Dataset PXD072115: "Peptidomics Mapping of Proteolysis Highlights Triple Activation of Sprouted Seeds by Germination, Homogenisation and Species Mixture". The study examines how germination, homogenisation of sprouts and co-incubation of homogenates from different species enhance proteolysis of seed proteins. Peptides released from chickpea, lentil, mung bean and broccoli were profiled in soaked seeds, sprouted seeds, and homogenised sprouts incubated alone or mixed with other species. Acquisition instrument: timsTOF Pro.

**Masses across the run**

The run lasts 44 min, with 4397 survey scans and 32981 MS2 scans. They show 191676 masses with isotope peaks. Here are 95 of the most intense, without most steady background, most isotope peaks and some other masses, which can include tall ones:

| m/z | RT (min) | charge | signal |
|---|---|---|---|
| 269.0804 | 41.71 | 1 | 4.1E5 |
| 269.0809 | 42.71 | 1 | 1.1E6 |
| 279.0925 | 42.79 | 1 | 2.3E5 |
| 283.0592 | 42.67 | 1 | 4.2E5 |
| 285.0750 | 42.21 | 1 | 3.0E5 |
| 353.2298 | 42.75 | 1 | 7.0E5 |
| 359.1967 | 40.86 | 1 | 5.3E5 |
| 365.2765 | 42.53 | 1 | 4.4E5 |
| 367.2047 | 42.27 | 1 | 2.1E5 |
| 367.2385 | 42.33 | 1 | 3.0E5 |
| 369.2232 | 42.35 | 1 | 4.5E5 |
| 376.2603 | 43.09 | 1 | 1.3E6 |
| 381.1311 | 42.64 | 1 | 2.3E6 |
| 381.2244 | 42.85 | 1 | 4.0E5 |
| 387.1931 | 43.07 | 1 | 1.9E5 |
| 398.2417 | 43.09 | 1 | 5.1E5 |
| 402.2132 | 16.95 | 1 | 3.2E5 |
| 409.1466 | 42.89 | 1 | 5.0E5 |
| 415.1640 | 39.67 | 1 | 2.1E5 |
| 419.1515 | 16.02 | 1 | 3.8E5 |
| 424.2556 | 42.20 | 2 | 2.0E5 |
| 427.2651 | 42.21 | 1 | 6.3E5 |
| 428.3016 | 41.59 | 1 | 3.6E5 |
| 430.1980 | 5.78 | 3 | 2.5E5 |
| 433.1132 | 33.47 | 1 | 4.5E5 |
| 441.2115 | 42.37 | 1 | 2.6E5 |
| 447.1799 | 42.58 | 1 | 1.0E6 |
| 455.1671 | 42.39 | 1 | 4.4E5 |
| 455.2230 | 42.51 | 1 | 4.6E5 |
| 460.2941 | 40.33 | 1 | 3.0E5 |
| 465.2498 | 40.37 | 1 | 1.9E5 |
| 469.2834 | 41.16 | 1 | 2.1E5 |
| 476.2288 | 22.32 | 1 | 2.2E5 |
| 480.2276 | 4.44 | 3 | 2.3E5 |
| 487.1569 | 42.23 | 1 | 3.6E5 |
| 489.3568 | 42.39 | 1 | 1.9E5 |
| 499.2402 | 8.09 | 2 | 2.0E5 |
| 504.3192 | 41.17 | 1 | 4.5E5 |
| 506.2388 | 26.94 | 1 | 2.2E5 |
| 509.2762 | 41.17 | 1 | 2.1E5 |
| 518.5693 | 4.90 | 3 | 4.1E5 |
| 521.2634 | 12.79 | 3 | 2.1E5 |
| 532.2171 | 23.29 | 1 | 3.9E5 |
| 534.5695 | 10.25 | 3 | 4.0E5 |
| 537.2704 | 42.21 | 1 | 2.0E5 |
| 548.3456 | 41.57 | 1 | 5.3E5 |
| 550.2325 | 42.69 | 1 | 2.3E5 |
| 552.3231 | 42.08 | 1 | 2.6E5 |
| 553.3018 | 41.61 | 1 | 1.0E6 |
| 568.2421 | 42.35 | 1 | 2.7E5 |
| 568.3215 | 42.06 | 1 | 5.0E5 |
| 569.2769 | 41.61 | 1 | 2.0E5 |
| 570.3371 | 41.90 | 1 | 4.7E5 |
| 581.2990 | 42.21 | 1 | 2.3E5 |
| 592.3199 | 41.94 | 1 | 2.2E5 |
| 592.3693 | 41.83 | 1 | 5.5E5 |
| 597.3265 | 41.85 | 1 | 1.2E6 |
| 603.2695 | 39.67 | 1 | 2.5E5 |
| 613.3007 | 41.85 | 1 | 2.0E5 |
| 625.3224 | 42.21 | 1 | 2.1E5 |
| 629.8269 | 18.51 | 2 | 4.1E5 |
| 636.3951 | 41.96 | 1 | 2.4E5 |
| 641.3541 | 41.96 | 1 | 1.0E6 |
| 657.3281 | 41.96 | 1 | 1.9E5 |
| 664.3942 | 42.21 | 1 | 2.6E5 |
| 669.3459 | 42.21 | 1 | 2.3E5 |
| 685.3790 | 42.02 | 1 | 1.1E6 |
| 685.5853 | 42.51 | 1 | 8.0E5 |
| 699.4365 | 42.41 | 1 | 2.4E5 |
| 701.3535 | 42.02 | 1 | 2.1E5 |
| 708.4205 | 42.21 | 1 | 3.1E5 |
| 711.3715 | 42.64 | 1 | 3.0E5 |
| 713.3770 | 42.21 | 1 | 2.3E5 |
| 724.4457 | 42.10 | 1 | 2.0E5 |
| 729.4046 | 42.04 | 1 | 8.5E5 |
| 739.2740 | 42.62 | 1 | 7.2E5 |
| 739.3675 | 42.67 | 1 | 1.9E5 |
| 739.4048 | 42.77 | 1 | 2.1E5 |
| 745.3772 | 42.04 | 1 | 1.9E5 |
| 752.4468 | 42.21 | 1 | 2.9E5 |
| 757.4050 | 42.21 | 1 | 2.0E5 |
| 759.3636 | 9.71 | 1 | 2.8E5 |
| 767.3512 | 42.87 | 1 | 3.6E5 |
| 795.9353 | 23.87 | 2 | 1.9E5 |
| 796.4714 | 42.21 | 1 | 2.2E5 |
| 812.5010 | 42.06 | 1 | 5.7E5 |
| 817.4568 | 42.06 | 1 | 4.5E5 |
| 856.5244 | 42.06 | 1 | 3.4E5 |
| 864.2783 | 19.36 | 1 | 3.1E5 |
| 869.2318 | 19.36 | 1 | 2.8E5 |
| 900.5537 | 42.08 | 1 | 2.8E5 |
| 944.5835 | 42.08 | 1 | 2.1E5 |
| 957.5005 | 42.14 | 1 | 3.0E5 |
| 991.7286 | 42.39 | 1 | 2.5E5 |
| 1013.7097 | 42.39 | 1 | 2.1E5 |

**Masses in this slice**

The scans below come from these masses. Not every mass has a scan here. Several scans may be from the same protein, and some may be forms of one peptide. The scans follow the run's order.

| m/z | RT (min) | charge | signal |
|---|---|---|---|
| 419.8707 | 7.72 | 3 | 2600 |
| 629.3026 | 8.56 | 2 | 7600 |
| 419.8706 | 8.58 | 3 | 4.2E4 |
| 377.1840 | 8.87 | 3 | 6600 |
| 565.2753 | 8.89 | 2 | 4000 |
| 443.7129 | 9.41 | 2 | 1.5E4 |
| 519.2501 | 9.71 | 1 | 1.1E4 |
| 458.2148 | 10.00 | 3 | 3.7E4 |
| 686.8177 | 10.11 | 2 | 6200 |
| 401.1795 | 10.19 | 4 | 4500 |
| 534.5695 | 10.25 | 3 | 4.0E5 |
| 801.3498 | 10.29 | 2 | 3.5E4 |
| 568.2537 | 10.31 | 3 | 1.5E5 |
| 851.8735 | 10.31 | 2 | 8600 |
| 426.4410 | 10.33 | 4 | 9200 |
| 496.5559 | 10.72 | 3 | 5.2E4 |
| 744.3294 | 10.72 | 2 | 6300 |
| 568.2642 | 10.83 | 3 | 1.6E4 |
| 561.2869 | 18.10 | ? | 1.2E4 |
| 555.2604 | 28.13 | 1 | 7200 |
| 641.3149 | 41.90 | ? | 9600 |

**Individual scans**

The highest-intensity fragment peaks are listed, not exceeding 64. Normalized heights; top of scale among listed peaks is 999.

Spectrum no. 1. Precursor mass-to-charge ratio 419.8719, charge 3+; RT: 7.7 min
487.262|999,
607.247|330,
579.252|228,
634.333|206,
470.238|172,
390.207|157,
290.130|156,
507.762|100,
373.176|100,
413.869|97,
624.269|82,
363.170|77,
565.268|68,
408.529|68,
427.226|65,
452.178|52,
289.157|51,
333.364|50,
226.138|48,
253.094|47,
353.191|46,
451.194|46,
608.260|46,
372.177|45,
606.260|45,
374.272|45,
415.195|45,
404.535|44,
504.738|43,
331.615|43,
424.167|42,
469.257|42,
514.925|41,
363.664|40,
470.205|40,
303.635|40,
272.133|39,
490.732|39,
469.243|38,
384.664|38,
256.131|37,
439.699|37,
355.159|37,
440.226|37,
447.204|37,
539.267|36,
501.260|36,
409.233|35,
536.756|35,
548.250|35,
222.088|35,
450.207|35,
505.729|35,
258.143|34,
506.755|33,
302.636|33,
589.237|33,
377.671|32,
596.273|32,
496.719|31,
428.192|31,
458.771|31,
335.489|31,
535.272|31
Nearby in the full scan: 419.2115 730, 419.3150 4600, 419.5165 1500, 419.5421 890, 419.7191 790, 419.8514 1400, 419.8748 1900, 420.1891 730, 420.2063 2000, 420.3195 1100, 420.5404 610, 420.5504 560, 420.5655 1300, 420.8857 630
Proposed sequence: QDKDHFPTNR - 99%
Source protein: Late embryogenesis abundant protein 2 (O49817)
Assigned peaks: y2 289.157; y3 390.207; y4 487.262; y5 634.333; y8^2 507.762; y9^2 565.268; b5 624.269; y2-17 272.133; y3-17 373.176; y4-18 469.257; y4-17 470.238; b3-17 355.159; b5-18 606.260; b5-17 607.247; b5-18^2 303.635; a5 596.273; prec-18^3 413.869; internal DH 253.094

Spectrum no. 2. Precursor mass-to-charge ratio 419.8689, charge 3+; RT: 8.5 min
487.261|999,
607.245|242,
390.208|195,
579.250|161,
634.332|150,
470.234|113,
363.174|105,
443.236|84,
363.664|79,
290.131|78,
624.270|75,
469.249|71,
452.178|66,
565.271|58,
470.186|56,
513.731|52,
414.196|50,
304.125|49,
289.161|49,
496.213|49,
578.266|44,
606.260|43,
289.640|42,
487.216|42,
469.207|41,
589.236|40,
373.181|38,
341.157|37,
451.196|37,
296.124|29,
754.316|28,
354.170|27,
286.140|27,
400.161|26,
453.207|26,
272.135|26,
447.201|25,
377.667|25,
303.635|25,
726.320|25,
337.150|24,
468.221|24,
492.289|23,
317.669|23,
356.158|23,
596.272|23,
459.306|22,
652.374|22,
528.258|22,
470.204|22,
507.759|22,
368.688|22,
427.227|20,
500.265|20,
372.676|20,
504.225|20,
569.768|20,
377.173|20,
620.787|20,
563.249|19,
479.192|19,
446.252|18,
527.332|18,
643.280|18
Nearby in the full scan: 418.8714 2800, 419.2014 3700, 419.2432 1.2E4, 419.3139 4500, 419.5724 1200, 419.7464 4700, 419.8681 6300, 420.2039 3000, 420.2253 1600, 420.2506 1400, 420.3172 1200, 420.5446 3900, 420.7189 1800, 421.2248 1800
Same precursor as scan 1. Shared peaks include that scan's b5, y2, y3, y4, y5, y8^2 and y9^2.
Proposed sequence: QDKDHFPTNR - 99%
Source protein: Late embryogenesis abundant protein 2 (O49817)
Assigned peaks: y2 289.161; y3 390.208; y4 487.261; y5 634.332; y5^2 317.669; y8^2 507.759; y9^2 565.271; b4 487.216; b5 624.270; y2-17 272.135; y3-17 373.181; y4-18 469.249; y4-17 470.234; b4-18 469.207; b4-17 470.186; b5-18 606.260; b5-17 607.245; b5-18^2 303.635; b5-17^2 304.125; b6-17 754.316; prec-17^3 414.196; internal DHF 400.161; internal DKDH 496.213; internal KDHF 528.258

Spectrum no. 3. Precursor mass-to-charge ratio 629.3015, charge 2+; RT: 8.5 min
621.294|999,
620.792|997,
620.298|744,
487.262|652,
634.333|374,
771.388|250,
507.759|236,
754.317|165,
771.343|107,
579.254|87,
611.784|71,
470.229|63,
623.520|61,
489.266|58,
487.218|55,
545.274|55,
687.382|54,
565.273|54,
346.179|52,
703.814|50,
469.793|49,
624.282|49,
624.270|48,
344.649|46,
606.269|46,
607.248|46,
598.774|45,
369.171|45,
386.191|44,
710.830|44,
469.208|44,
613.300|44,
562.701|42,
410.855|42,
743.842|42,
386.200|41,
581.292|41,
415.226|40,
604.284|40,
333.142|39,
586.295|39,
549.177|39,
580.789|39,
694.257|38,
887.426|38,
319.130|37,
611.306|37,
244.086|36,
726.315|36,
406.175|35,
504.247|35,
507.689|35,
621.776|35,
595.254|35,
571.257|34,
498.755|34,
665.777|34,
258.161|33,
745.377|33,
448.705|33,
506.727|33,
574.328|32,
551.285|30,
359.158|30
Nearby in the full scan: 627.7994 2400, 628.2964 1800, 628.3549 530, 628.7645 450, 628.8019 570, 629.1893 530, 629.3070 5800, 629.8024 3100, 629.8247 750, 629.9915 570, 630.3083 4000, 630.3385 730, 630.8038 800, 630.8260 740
Same neutral mass as scan 2, in a different charge state and at about the same time. Shared peaks include that scan's b4, b5, y4, y5, y8^2 and y9^2.
Proposed sequence: QDKDHFPTNR - 99%
Source protein: Late embryogenesis abundant protein 2 (O49817)
Assigned peaks: y4 487.262; y5 634.333; y6 771.388; y6^2 386.200; y8^2 507.759; y9^2 565.273; b4 487.218; b5 624.270; b6 771.343; y4-17 470.229; y8-18^2 498.755; b4-18 469.208; b5-18 606.269; b5-17 607.248; b6-17 754.317; prec-18^2 620.298; prec-17^2 620.792; internal DKD 359.158; prec-17^2 isotope 621.294

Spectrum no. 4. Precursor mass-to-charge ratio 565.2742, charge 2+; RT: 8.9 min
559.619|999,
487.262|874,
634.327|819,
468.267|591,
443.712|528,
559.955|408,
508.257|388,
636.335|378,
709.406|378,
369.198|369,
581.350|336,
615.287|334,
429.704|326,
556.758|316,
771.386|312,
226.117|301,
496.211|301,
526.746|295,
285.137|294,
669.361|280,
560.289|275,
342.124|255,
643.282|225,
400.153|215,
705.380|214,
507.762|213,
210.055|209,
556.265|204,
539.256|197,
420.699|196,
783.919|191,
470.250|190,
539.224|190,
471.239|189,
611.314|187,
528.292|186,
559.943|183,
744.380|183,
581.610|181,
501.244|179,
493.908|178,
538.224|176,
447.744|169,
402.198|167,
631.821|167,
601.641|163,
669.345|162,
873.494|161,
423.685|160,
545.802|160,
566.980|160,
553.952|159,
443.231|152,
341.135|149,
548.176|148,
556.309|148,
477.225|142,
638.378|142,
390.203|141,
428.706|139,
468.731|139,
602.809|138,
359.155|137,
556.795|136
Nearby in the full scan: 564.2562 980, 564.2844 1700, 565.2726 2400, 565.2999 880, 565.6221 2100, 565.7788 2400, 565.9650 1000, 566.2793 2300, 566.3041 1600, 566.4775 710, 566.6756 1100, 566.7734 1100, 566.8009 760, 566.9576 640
Compared with scan 2, this peptide measures about 128.05 Da lighter. The peaks in common include scan 2's y3, y4, y5 and y8^2. Moved by the same mass: scan 2's b4 to 359.155 (b3 here), b5 to 496.211 (b4 here).
Proposed sequence: DKDHFPTNR - 99%
Source protein: Late embryogenesis abundant protein 2 (O49817)
Assigned peaks: y3 390.203; y4 487.262; y5 634.327; y6 771.386; y7^2 443.712; y8^2 507.762; b3 359.155; b4 496.211; b5 643.282; b2-18 226.117; b3-17 342.124; a5 615.287; prec-18^2 556.265; prec-17^2 556.758

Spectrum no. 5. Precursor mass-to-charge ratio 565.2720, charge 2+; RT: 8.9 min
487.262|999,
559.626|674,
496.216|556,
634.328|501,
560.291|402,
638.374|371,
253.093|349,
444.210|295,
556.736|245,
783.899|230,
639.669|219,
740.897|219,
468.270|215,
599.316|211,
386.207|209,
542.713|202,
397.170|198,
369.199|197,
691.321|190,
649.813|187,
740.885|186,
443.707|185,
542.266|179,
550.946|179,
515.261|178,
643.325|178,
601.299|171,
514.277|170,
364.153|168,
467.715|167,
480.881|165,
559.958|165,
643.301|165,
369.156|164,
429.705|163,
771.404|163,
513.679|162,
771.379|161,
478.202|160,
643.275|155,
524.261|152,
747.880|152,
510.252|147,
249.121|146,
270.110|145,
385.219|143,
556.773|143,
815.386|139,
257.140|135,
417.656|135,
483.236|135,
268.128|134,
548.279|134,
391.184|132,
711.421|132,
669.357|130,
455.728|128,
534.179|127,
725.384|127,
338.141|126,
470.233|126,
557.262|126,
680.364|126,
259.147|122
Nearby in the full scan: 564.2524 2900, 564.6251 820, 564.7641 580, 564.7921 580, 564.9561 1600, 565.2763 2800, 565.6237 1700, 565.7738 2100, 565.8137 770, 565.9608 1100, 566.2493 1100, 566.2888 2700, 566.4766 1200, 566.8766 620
Same precursor as scan 4 and at about the same time. The peaks in common include scan 4's b4, b5, y4, y5, y6 and y7^2.
Proposed sequence: DKDHFPTNR - 99%
Source protein: Late embryogenesis abundant protein 2 (O49817)
Assigned peaks: y4 487.262; y5 634.328; y6 771.379; y7^2 443.707; b4 496.216; b5 643.275; y4-17 470.233; b4-18 478.202

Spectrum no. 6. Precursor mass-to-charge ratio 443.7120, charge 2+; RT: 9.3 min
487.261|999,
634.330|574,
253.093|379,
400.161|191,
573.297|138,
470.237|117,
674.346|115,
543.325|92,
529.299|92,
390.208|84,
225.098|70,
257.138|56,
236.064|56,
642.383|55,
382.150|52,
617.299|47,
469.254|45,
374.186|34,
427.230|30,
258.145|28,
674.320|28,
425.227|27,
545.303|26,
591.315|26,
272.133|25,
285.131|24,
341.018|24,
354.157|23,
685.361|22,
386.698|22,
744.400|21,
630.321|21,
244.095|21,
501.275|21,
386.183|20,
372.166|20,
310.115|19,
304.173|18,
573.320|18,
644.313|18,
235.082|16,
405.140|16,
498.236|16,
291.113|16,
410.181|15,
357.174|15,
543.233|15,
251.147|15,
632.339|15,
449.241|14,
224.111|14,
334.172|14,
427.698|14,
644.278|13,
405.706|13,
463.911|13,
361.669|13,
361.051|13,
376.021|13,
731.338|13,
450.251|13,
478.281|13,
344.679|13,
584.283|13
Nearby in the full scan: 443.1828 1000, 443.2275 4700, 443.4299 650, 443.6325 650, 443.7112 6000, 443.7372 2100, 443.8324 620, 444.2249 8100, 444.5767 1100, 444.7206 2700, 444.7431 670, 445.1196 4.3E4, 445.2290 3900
Compared with scan 5, the neutral mass is about 243.12 Da lighter. Recurring here: scan 5's y4 and y5. Shifted by that mass: scan 5's b4 to 253.093 (b2 here), b5 to 400.161 (b3 here).
Proposed sequence: DHFPTNR - 95%
Source protein: Late embryogenesis abundant protein 2 (O49817)
Assigned peaks: y3 390.208; y4 487.261; y5 634.330; b2 253.093; b3 400.161; y2-17 272.133; y4-18 469.254; y4-17 470.237; y5-17 617.299; b2-18 235.082; b3-18 382.150; a2 225.098; a3 372.166; internal HF-28 257.138; internal HF 285.131

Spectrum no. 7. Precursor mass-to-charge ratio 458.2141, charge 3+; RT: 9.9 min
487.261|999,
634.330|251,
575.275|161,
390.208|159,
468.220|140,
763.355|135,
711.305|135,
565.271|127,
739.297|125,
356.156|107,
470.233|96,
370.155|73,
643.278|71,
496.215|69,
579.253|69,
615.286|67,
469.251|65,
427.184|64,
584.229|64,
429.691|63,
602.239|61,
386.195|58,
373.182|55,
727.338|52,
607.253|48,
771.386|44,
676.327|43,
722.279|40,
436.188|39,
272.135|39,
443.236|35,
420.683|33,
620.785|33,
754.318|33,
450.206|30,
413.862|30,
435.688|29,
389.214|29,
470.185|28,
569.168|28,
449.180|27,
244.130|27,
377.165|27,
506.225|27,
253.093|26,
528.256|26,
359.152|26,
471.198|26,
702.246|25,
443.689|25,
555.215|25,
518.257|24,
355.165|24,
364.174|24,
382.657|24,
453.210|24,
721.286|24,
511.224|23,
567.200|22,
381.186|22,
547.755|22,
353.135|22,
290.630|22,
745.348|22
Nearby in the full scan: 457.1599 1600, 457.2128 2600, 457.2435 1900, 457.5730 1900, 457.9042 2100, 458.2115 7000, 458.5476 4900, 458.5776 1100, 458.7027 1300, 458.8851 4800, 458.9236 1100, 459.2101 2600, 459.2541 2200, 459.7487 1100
Relative to scan 1, the neutral mass is about 115.03 Da heavier. Shared peaks include that scan's y3, y4, y5 and y9^2. Shifted by that mass: that scan's b5 to 739.297 (b6 here).
Proposed sequence: DQDKDHFPTNR - 99%
Source protein: Late embryogenesis abundant protein 2 (O49817)
Assigned peaks: y3 390.208; y4 487.261; y4^2 244.130; y5 634.330; y6 771.386; y6^2 386.195; y9^2 565.271; b5 602.239; b6 739.297; b6^2 370.155; b7^2 443.689; y2-17 272.135; y3-17 373.182; y4-18 469.251; y4-17 470.233; y10-17^2 620.785; b4-17 470.185; b5-18 584.229; b6-18 721.286; b6-17 722.279; a6 711.305; internal DH 253.093; internal DKD 359.152; internal KDH 381.186; internal DKDH 496.215; internal KDHF 528.256

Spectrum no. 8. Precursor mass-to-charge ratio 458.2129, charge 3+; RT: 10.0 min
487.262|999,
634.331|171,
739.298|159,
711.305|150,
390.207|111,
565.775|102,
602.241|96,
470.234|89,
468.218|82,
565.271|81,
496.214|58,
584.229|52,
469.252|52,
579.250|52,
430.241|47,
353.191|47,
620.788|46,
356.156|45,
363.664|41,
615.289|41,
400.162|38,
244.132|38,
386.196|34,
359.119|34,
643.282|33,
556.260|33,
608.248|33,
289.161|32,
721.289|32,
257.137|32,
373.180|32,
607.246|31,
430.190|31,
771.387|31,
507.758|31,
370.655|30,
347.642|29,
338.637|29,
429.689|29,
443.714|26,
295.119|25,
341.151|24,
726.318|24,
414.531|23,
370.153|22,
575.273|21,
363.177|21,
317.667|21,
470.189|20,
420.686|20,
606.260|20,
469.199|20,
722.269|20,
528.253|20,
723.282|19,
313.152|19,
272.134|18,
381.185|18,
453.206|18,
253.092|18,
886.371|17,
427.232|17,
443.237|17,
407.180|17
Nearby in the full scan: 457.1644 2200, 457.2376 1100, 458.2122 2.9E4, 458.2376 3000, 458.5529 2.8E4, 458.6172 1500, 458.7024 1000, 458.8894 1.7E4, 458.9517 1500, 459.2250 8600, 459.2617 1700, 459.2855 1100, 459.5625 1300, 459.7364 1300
The same precursor as scan 7 and at about the same time. Shared peaks include that scan's b6^2, y3, y4, y4^2, y5, y6, y6^2 and y9^2.
Proposed sequence: DQDKDHFPTNR - 99%
Source protein: Late embryogenesis abundant protein 2 (O49817)
Assigned peaks: y2 289.161; y3 390.207; y4 487.262; y4^2 244.132; y5 634.331; y5^2 317.667; y6 771.387; y6^2 386.196; y7^2 443.714; y8^2 507.758; y9^2 565.271; b3 359.119; b5 602.241; b6 739.298; b6^2 370.153; b7 886.371; y2-17 272.134; y3-17 373.180; y4-18 469.252; y4-17 470.234; y9-18^2 556.260; y10-17^2 620.788; b4-18 469.199; b4-17 470.189; b5-18 584.229; b6-18 721.289; b6-17 722.269; a6 711.305; internal DH 253.092; internal PTN 313.152; internal KDH 381.185; internal DHF 400.162; internal DKDH 496.214; internal KDHF 528.253; y9^2 isotope 565.775

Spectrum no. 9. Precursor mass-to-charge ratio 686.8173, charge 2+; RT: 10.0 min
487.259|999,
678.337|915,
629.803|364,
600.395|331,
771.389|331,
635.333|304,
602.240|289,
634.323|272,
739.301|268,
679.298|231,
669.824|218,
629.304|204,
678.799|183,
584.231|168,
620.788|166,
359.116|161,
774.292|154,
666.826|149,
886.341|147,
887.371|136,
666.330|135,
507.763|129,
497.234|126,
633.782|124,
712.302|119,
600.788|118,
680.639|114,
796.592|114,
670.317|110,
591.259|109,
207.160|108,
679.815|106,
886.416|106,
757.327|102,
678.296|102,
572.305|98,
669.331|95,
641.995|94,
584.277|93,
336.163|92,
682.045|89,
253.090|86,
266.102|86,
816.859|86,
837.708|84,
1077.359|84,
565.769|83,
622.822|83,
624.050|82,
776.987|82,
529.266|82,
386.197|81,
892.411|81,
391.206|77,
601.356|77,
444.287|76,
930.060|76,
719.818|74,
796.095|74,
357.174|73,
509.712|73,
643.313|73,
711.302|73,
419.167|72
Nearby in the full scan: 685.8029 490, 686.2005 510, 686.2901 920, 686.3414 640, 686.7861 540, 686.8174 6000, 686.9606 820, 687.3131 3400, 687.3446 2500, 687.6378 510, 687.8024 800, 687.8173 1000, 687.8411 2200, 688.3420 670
Same neutral mass as scan 7, in a different charge state and at about the same time. Shared peaks include scan 7's b5, b6, y4, y5, y6 and y6^2.
Proposed sequence: DQDKDHFPTNR - 99%
Source protein: Late embryogenesis abundant protein 2 (O49817)
Assigned peaks: y4 487.259; y5 634.323; y6 771.389; y6^2 386.197; y7 886.416; y8^2 507.763; y10^2 629.304; b3 359.116; b5 602.240; b6 739.301; y10-17^2 620.788; b5-18 584.231; a6 711.302; prec-17^2 678.296

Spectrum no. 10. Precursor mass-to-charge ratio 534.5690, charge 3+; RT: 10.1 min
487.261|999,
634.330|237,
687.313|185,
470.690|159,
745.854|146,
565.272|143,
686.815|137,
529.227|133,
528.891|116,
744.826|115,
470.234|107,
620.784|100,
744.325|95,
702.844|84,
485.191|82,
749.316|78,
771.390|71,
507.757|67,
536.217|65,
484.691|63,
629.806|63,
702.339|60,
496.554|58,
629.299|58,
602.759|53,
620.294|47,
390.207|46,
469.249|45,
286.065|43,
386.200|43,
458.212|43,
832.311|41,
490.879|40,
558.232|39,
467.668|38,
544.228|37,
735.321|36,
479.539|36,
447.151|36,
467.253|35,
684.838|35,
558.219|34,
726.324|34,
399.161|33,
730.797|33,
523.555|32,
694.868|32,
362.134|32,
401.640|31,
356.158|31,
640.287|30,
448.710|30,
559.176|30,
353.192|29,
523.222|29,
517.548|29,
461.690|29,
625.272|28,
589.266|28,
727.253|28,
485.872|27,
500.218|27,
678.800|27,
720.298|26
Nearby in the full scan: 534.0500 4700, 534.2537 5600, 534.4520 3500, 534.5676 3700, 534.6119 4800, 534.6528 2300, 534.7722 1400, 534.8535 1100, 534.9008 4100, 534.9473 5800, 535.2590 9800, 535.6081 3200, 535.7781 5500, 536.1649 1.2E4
Compared with scan 7, the neutral mass is about 229.06 Da heavier. Recurring here: scan 7's y3, y4, y5, y6, y6^2 and y9^2. Shifted by that mass, divided by the ion's charge: scan 7's b6^2 to 484.691 (b8^2 here), b7^2 to 558.219 (b9^2 here).
Proposed sequence: NDDQDKDHFPTNR - 99%
Source protein: Late embryogenesis abundant protein 2 (O49817)
Assigned peaks: y3 390.207; y4 487.261; y5 634.330; y6 771.390; y6^2 386.200; y8^2 507.757; y9^2 565.272; y10^2 629.299; y11^2 686.815; y11^3 458.212; y12^2 744.325; y12^3 496.554; b8^2 484.691; b9^2 558.219; y4-18 469.249; y4-17 470.234; y10-18^2 620.294; y10-17^2 620.784; y12-18^2 735.321; prec-17^3 528.891; prec-17^3 isotope 529.227; y10^2 isotope 629.806; y11^2 isotope 687.313; y12^2 isotope 744.826

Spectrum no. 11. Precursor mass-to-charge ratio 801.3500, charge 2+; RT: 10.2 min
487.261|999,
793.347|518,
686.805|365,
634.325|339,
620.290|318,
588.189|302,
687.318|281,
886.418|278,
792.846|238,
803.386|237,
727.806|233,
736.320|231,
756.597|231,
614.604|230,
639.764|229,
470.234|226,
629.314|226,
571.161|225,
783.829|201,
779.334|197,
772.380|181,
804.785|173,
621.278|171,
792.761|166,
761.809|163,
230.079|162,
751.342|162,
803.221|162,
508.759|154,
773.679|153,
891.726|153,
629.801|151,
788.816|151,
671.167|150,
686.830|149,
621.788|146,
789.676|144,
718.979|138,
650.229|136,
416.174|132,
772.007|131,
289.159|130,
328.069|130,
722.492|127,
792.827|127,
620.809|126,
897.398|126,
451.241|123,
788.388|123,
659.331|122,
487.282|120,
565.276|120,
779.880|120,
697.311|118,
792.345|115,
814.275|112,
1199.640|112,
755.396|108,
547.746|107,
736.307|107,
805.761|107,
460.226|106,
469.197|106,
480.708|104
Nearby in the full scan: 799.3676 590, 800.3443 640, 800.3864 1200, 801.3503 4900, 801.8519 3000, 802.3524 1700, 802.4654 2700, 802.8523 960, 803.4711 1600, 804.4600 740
Same neutral mass as scan 10, at another charge and at about the same time. The peaks in common include that scan's y4, y5, y9^2, y10^2 and y11^2.
Proposed sequence: NDDQDKDHFPTNR - 99%
Source protein: Late embryogenesis abundant protein 2 (O49817)
Assigned peaks: y2 289.159; y4 487.261; y5 634.325; y7 886.418; y9^2 565.276; y10^2 629.314; y11^2 686.805; b2 230.079; b5 588.189; y4-17 470.234; y10-18^2 620.290; b5-17 571.161; b7-17 814.275; prec-18^2 792.345; prec-17^2 792.846

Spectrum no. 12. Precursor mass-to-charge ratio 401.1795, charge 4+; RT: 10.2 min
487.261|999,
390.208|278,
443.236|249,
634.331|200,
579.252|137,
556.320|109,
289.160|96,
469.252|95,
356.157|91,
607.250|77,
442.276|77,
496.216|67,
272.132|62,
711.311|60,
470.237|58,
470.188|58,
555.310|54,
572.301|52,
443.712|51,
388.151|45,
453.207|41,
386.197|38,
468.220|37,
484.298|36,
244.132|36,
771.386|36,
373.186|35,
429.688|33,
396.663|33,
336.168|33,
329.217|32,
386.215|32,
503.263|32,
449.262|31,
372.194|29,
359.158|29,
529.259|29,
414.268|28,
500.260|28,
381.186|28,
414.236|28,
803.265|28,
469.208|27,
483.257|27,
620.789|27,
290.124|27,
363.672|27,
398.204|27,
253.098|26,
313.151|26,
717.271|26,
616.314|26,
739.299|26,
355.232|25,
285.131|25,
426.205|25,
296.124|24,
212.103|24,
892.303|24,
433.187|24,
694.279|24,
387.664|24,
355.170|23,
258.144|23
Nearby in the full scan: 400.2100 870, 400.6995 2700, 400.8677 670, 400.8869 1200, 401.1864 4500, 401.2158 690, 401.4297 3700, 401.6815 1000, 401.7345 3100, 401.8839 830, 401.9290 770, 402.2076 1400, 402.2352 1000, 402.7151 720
Same neutral mass as scan 11, in a different charge state and at about the same time. Shared peaks include scan 11's y2, y4 and y5.
Proposed sequence: NDDQDKDHFPTNR - 99%
Source protein: Late embryogenesis abundant protein 2 (O49817)
Assigned peaks: y2 289.160; y3 390.208; y4 487.261; y4^2 244.132; y5 634.331; y6 771.386; y6^2 386.197; y7^2 443.712; y2-17 272.132; y3-18 372.194; y3-17 373.186; y4-18 469.252; y4-17 470.237; y5-18 616.314; y10-17^2 620.789; internal HF 285.131; internal PTN 313.151; internal DKD 359.158; internal KDH 381.186; internal DKDH 496.216

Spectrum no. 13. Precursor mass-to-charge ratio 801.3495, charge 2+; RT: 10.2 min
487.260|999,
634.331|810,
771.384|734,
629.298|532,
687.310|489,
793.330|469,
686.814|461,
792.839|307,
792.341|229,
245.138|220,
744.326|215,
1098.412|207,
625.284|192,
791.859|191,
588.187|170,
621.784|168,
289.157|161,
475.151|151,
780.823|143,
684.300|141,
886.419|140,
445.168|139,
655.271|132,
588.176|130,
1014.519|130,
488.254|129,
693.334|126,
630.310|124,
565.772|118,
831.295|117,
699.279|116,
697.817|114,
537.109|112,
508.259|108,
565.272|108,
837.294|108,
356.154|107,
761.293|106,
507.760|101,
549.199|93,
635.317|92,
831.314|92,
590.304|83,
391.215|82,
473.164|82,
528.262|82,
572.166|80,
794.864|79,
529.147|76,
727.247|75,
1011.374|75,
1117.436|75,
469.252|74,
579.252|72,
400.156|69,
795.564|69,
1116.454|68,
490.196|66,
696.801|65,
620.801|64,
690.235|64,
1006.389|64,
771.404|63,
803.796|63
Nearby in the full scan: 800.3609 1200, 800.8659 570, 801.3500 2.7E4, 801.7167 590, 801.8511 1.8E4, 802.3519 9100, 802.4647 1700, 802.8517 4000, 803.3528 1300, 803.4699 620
Same neutral mass as scan 10, at another charge and at about the same time. Recurring here: that scan's y4, y5, y6, y8^2, y9^2, y10^2, y11^2 and y12^2.
Proposed sequence: NDDQDKDHFPTNR - 99%
Source protein: Late embryogenesis abundant protein 2 (O49817)
Assigned peaks: y2 289.157; y4 487.260; y5 634.331; y6 771.384; y7 886.419; y8 1014.519; y8^2 507.760; y9^2 565.272; y10^2 629.298; y11^2 686.814; y12^2 744.326; b4 473.164; b5 588.187; b7 831.314; y4-18 469.252; y10-17^2 620.801; b9-17 1098.412; a4 445.168; prec-18^2 792.341; prec-17^2 792.839; y8^2 isotope 508.259; y9^2 isotope 565.772; y11^2 isotope 687.310

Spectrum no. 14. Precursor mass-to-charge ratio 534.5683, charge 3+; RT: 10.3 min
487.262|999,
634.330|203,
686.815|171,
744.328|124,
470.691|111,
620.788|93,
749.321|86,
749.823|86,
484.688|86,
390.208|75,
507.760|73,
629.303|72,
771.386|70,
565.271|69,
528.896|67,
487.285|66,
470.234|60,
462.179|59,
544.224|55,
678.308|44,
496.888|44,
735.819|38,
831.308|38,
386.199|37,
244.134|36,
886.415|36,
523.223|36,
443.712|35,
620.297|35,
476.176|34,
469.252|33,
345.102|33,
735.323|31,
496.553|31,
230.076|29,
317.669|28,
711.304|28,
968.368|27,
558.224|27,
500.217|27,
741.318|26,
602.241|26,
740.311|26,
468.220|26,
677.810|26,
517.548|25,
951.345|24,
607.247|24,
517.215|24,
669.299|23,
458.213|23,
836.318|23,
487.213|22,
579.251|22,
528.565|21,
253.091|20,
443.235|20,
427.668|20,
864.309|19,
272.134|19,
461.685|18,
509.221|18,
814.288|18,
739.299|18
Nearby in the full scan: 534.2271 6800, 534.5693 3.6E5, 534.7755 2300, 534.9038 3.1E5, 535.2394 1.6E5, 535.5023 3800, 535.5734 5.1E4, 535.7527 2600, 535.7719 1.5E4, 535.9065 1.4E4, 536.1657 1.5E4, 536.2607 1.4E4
The same neutral mass as scan 13, in a different charge state and at about the same time. Recurring here: that scan's y5, y6, y7, y8^2, y9^2, y10^2, y11^2 and y12^2.
Proposed sequence: NDDQDKDHFPTNR - 99%
Source protein: Late embryogenesis abundant protein 2 (O49817)
Assigned peaks: y3 390.208; y4 487.262; y4^2 244.134; y5 634.330; y5^2 317.669; y6 771.386; y6^2 386.199; y7 886.415; y7^2 443.712; y8^2 507.760; y9^2 565.271; y10^2 629.303; y11^2 686.815; y11^3 458.213; y12^2 744.328; y12^3 496.553; b2 230.076; b3 345.102; b7 831.308; b8 968.368; b8^2 484.688; b9^2 558.224; y2-17 272.134; y4-18 469.252; y4-17 470.234; y10-18^2 620.297; y10-17^2 620.788; y11-18^2 677.810; y11-17^2 678.308; y12-18^2 735.323; y12-17^2 735.819; b7-17 814.288; b8-17 951.345; b8-17^2 476.176; prec-18^3 528.565; prec-17^3 528.896; internal DH 253.091; internal DQDK 487.213; y12^3 isotope 496.888

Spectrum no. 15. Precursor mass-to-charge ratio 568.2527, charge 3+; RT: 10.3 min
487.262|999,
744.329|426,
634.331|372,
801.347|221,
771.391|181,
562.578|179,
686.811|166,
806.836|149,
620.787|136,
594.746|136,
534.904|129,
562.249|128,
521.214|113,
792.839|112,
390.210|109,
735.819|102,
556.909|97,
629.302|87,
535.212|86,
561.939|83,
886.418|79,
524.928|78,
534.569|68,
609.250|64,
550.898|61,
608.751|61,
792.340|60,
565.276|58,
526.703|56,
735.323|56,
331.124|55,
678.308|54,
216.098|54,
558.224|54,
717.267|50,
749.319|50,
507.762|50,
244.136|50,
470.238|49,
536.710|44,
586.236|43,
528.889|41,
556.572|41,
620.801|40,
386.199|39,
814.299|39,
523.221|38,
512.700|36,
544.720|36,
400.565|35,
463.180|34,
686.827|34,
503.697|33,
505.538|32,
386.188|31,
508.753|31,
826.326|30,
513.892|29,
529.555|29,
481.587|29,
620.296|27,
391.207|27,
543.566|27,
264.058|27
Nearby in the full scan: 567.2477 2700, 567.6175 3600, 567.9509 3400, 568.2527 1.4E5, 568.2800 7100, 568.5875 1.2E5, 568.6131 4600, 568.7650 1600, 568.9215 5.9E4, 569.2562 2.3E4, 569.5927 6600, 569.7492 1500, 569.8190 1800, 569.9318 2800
Compared with scan 12, the neutral mass is about 101.05 Da heavier. The peaks in common include scan 12's y3, y4, y4^2, y5, y6 and y6^2.
Proposed sequence: TNDDQDKDHFPTNR - 99%
Source protein: Late embryogenesis abundant protein 2 (O49817)
Assigned peaks: y3 390.210; y4 487.262; y4^2 244.136; y5 634.331; y6 771.391; y6^2 386.199; y7 886.418; y8^2 507.762; y9^2 565.276; y10^2 629.302; y11^2 686.811; y12^2 744.329; y13^2 801.347; y13^3 534.569; b2 216.098; b3 331.124; b9^2 535.212; b10^2 608.751; y4-17 470.238; y10-18^2 620.296; y10-17^2 620.787; y11-17^2 678.308; y12-18^2 735.323; y12-17^2 735.819; y13-18^2 792.340; y13-17^2 792.839; b9-17^2 526.703; prec-18^3 562.249; prec-17^3 562.578; y13^3 isotope 534.904; b10^2 isotope 609.250; y10-18^2 isotope 620.801

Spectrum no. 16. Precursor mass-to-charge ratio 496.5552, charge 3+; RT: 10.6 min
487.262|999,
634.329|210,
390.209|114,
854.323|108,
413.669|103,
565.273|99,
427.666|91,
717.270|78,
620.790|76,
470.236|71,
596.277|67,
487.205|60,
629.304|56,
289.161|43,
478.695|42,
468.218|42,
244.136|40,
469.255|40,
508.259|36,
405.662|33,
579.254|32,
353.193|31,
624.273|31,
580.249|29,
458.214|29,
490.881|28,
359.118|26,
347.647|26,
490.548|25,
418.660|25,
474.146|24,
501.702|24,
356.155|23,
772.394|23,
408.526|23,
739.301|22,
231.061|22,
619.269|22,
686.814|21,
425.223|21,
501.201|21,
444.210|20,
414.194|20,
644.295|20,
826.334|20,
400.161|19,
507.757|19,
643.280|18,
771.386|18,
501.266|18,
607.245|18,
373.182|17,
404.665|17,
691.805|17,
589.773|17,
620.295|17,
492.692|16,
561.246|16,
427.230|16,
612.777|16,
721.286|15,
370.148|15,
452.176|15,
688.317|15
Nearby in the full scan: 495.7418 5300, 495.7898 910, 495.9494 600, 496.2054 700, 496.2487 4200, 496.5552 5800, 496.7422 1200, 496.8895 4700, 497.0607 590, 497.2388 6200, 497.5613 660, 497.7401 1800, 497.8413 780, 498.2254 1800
Compared with scan 14, this peptide measures about 114.04 Da lighter. Recurring here: that scan's y4^2, y5, y6, y8^2, y9^2, y10^2, y11^2 and y11^3. Moved by the same mass, divided by the ion's charge: that scan's b3 to 231.061 (b2 here), b7 to 717.270 (b6 here), b8 to 854.323 (b7 here), b8^2 to 427.666 (b7^2 here), b9^2 to 501.201 (b8^2 here).
Proposed sequence: DDQDKDHFPTNR - 99%
Source protein: Late embryogenesis abundant protein 2 (O49817)
Assigned peaks: y2 289.161; y3 390.209; y4 487.262; y4^2 244.136; y5 634.329; y6 771.386; y8^2 507.757; y9^2 565.273; y10^2 629.304; y11^2 686.814; y11^3 458.214; b2 231.061; b3 359.118; b4 474.146; b6 717.270; b7 854.323; b7^2 427.666; b8^2 501.201; y3-17 373.182; y4-18 469.255; y4-17 470.236; y10-18^2 620.295; y10-17^2 620.790; b7-18^2 418.660; b8-17^2 492.692; a7 826.334; prec-18^3 490.548; prec-17^3 490.881; internal DHF 400.161; b8^2 isotope 501.702

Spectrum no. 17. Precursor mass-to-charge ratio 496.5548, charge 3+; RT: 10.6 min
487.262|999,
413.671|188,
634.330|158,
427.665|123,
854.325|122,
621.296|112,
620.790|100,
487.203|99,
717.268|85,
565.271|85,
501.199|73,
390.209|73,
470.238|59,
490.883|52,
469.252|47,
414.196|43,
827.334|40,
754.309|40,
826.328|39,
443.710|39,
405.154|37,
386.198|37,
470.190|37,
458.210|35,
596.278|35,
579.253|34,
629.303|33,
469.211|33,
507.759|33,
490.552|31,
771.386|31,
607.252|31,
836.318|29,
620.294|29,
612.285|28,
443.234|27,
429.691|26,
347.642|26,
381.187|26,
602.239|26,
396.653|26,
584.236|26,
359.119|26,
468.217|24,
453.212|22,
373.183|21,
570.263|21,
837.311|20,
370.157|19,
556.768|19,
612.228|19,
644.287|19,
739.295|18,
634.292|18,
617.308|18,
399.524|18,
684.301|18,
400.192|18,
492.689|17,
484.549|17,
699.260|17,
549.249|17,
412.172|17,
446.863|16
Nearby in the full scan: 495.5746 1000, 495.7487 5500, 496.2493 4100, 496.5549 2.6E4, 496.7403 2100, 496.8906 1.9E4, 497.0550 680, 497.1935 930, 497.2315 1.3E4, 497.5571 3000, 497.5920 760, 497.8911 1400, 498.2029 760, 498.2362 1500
The same precursor as scan 16 and at about the same time. Shared peaks include that scan's y3, y4, y5, y6, y8^2, y9^2, y10^2 and y11^3.
Proposed sequence: DDQDKDHFPTNR - 99%
Source protein: Late embryogenesis abundant protein 2 (O49817)
Assigned peaks: y3 390.209; y4 487.262; y5 634.330; y6 771.386; y6^2 386.198; y7^2 443.710; y8^2 507.759; y9^2 565.271; y10^2 629.303; y11^3 458.210; b3 359.119; b5 602.239; b6 717.268; b7 854.325; b7^2 427.665; b8^2 501.199; y3-17 373.183; y4-18 469.252; y4-17 470.238; y5-17 617.308; y10-18^2 620.294; y10-17^2 620.790; b5-18 584.236; b6-18 699.260; b7-18 836.318; b8-17^2 492.689; a7 826.328; prec-18^3 490.552; prec-17^3 490.883; internal KDH 381.187; y10-17^2 isotope 621.296; a7 isotope 827.334

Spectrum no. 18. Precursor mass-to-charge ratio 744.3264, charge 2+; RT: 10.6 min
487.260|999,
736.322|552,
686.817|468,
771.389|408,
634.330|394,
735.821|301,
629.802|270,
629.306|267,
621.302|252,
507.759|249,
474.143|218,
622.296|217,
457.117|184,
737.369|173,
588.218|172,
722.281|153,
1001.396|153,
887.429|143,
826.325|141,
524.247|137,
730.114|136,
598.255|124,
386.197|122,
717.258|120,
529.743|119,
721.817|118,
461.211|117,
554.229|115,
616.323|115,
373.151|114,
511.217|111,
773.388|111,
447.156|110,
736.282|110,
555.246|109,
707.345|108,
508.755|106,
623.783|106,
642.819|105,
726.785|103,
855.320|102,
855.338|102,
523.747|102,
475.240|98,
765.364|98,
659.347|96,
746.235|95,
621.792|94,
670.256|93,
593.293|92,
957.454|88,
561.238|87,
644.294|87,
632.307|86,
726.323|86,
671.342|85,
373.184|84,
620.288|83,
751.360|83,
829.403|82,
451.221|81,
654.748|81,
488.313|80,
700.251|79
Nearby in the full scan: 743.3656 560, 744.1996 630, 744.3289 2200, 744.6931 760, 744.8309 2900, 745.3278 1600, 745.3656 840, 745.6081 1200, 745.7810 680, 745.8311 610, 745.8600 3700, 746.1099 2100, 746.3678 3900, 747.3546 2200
Same neutral mass as scan 17, in a different charge state and at about the same time. Shared peaks include scan 17's b6, y4, y5, y6, y6^2, y8^2 and y10^2.
Proposed sequence: DDQDKDHFPTNR - 99%
Source protein: Late embryogenesis abundant protein 2 (O49817)
Assigned peaks: y4 487.260; y5 634.330; y6 771.389; y6^2 386.197; y8^2 507.759; y10^2 629.306; y11^2 686.817; b4 474.143; b6 717.258; b8 1001.396; y3-17 373.184; y5-18 616.323; y10-18^2 620.288; b4-17 457.117; b6-17 700.251; prec-17^2 735.821; y10^2 isotope 629.802

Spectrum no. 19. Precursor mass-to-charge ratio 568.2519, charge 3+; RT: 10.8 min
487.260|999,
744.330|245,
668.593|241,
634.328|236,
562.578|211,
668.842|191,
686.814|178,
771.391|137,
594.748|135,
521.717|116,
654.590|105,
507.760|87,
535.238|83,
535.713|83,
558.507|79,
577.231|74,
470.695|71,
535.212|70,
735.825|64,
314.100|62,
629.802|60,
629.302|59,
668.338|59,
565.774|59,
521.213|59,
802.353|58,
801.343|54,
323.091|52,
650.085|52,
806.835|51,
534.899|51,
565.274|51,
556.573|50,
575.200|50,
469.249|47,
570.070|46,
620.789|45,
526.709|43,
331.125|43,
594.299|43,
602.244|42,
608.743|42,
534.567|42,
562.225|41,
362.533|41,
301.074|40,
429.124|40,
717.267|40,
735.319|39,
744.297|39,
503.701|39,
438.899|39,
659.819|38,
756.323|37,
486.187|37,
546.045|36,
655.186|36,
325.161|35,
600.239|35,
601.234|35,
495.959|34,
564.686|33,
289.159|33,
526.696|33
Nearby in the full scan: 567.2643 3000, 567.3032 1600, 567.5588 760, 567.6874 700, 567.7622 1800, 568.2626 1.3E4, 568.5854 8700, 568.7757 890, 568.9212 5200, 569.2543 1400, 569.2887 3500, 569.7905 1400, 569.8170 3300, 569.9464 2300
The same precursor as scan 15 and at about the same time. Recurring here: scan 15's y6, y8^2, y9^2, y10^2, y11^2, y12^2, y13^2 and y13^3.
Proposed sequence: TNDDQDKDHFPTNR - 99%
Source protein: Late embryogenesis abundant protein 2 (O49817)
Assigned peaks: y2 289.159; y4 487.260; y5 634.328; y6 771.391; y8^2 507.760; y9^2 565.274; y10^2 629.302; y11^2 686.814; y12^2 744.330; y13^2 801.343; y13^3 534.567; b3 331.125; b9^2 535.212; b10^2 608.743; y4-18 469.249; y10-17^2 620.789; y12-18^2 735.319; y12-17^2 735.825; b3-17 314.100; b4-17 429.124; b9-17^2 526.696; b10-17^2 600.239; prec-17^3 562.578; y13^3 isotope 534.899; y13^3 2nd isotope 535.238; b9^2 isotope 535.713; y9^2 isotope 565.774; y10^2 isotope 629.802

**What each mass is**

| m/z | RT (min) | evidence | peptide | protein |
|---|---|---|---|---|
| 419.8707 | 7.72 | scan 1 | QDKDHFPTNR | Late embryogenesis abundant protein 2 (O49817) |
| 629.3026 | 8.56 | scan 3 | QDKDHFPTNR | Late embryogenesis abundant protein 2 (O49817) |
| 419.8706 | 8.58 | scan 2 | QDKDHFPTNR | Late embryogenesis abundant protein 2 (O49817) |
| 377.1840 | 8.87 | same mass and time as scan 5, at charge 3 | DKDHFPTNR | Late embryogenesis abundant protein 2 (O49817) |
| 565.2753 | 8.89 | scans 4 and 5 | DKDHFPTNR | Late embryogenesis abundant protein 2 (O49817) |
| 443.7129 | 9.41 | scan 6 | DHFPTNR | Late embryogenesis abundant protein 2 (O49817) |
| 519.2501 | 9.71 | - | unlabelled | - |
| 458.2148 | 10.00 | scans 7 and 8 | DQDKDHFPTNR | Late embryogenesis abundant protein 2 (O49817) |
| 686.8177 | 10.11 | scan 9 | DQDKDHFPTNR | Late embryogenesis abundant protein 2 (O49817) |
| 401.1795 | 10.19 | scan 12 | NDDQDKDHFPTNR | Late embryogenesis abundant protein 2 (O49817) |
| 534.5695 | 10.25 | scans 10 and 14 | NDDQDKDHFPTNR | Late embryogenesis abundant protein 2 (O49817) |
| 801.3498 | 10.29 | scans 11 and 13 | NDDQDKDHFPTNR | Late embryogenesis abundant protein 2 (O49817) |
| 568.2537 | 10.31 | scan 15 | TNDDQDKDHFPTNR | Late embryogenesis abundant protein 2 (O49817) |
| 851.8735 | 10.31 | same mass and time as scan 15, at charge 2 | TNDDQDKDHFPTNR | Late embryogenesis abundant protein 2 (O49817) |
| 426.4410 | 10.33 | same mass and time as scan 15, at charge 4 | TNDDQDKDHFPTNR | Late embryogenesis abundant protein 2 (O49817) |
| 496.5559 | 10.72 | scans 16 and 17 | DDQDKDHFPTNR | Late embryogenesis abundant protein 2 (O49817) |
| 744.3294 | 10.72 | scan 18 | DDQDKDHFPTNR | Late embryogenesis abundant protein 2 (O49817) |
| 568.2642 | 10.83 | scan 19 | TNDDQDKDHFPTNR | Late embryogenesis abundant protein 2 (O49817) |
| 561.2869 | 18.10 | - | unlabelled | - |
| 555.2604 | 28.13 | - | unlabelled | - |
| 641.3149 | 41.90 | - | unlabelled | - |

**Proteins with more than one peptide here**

- Scans 1, 2, 3, 4, 5, 6, 7, 8, 9, 10, 11, 12, 13, 14, 15, 16, 17, 18 and 19: 7 peptides of Late embryogenesis abundant protein 2 (O49817). These scans cover residues 141-154 of its 155 residues.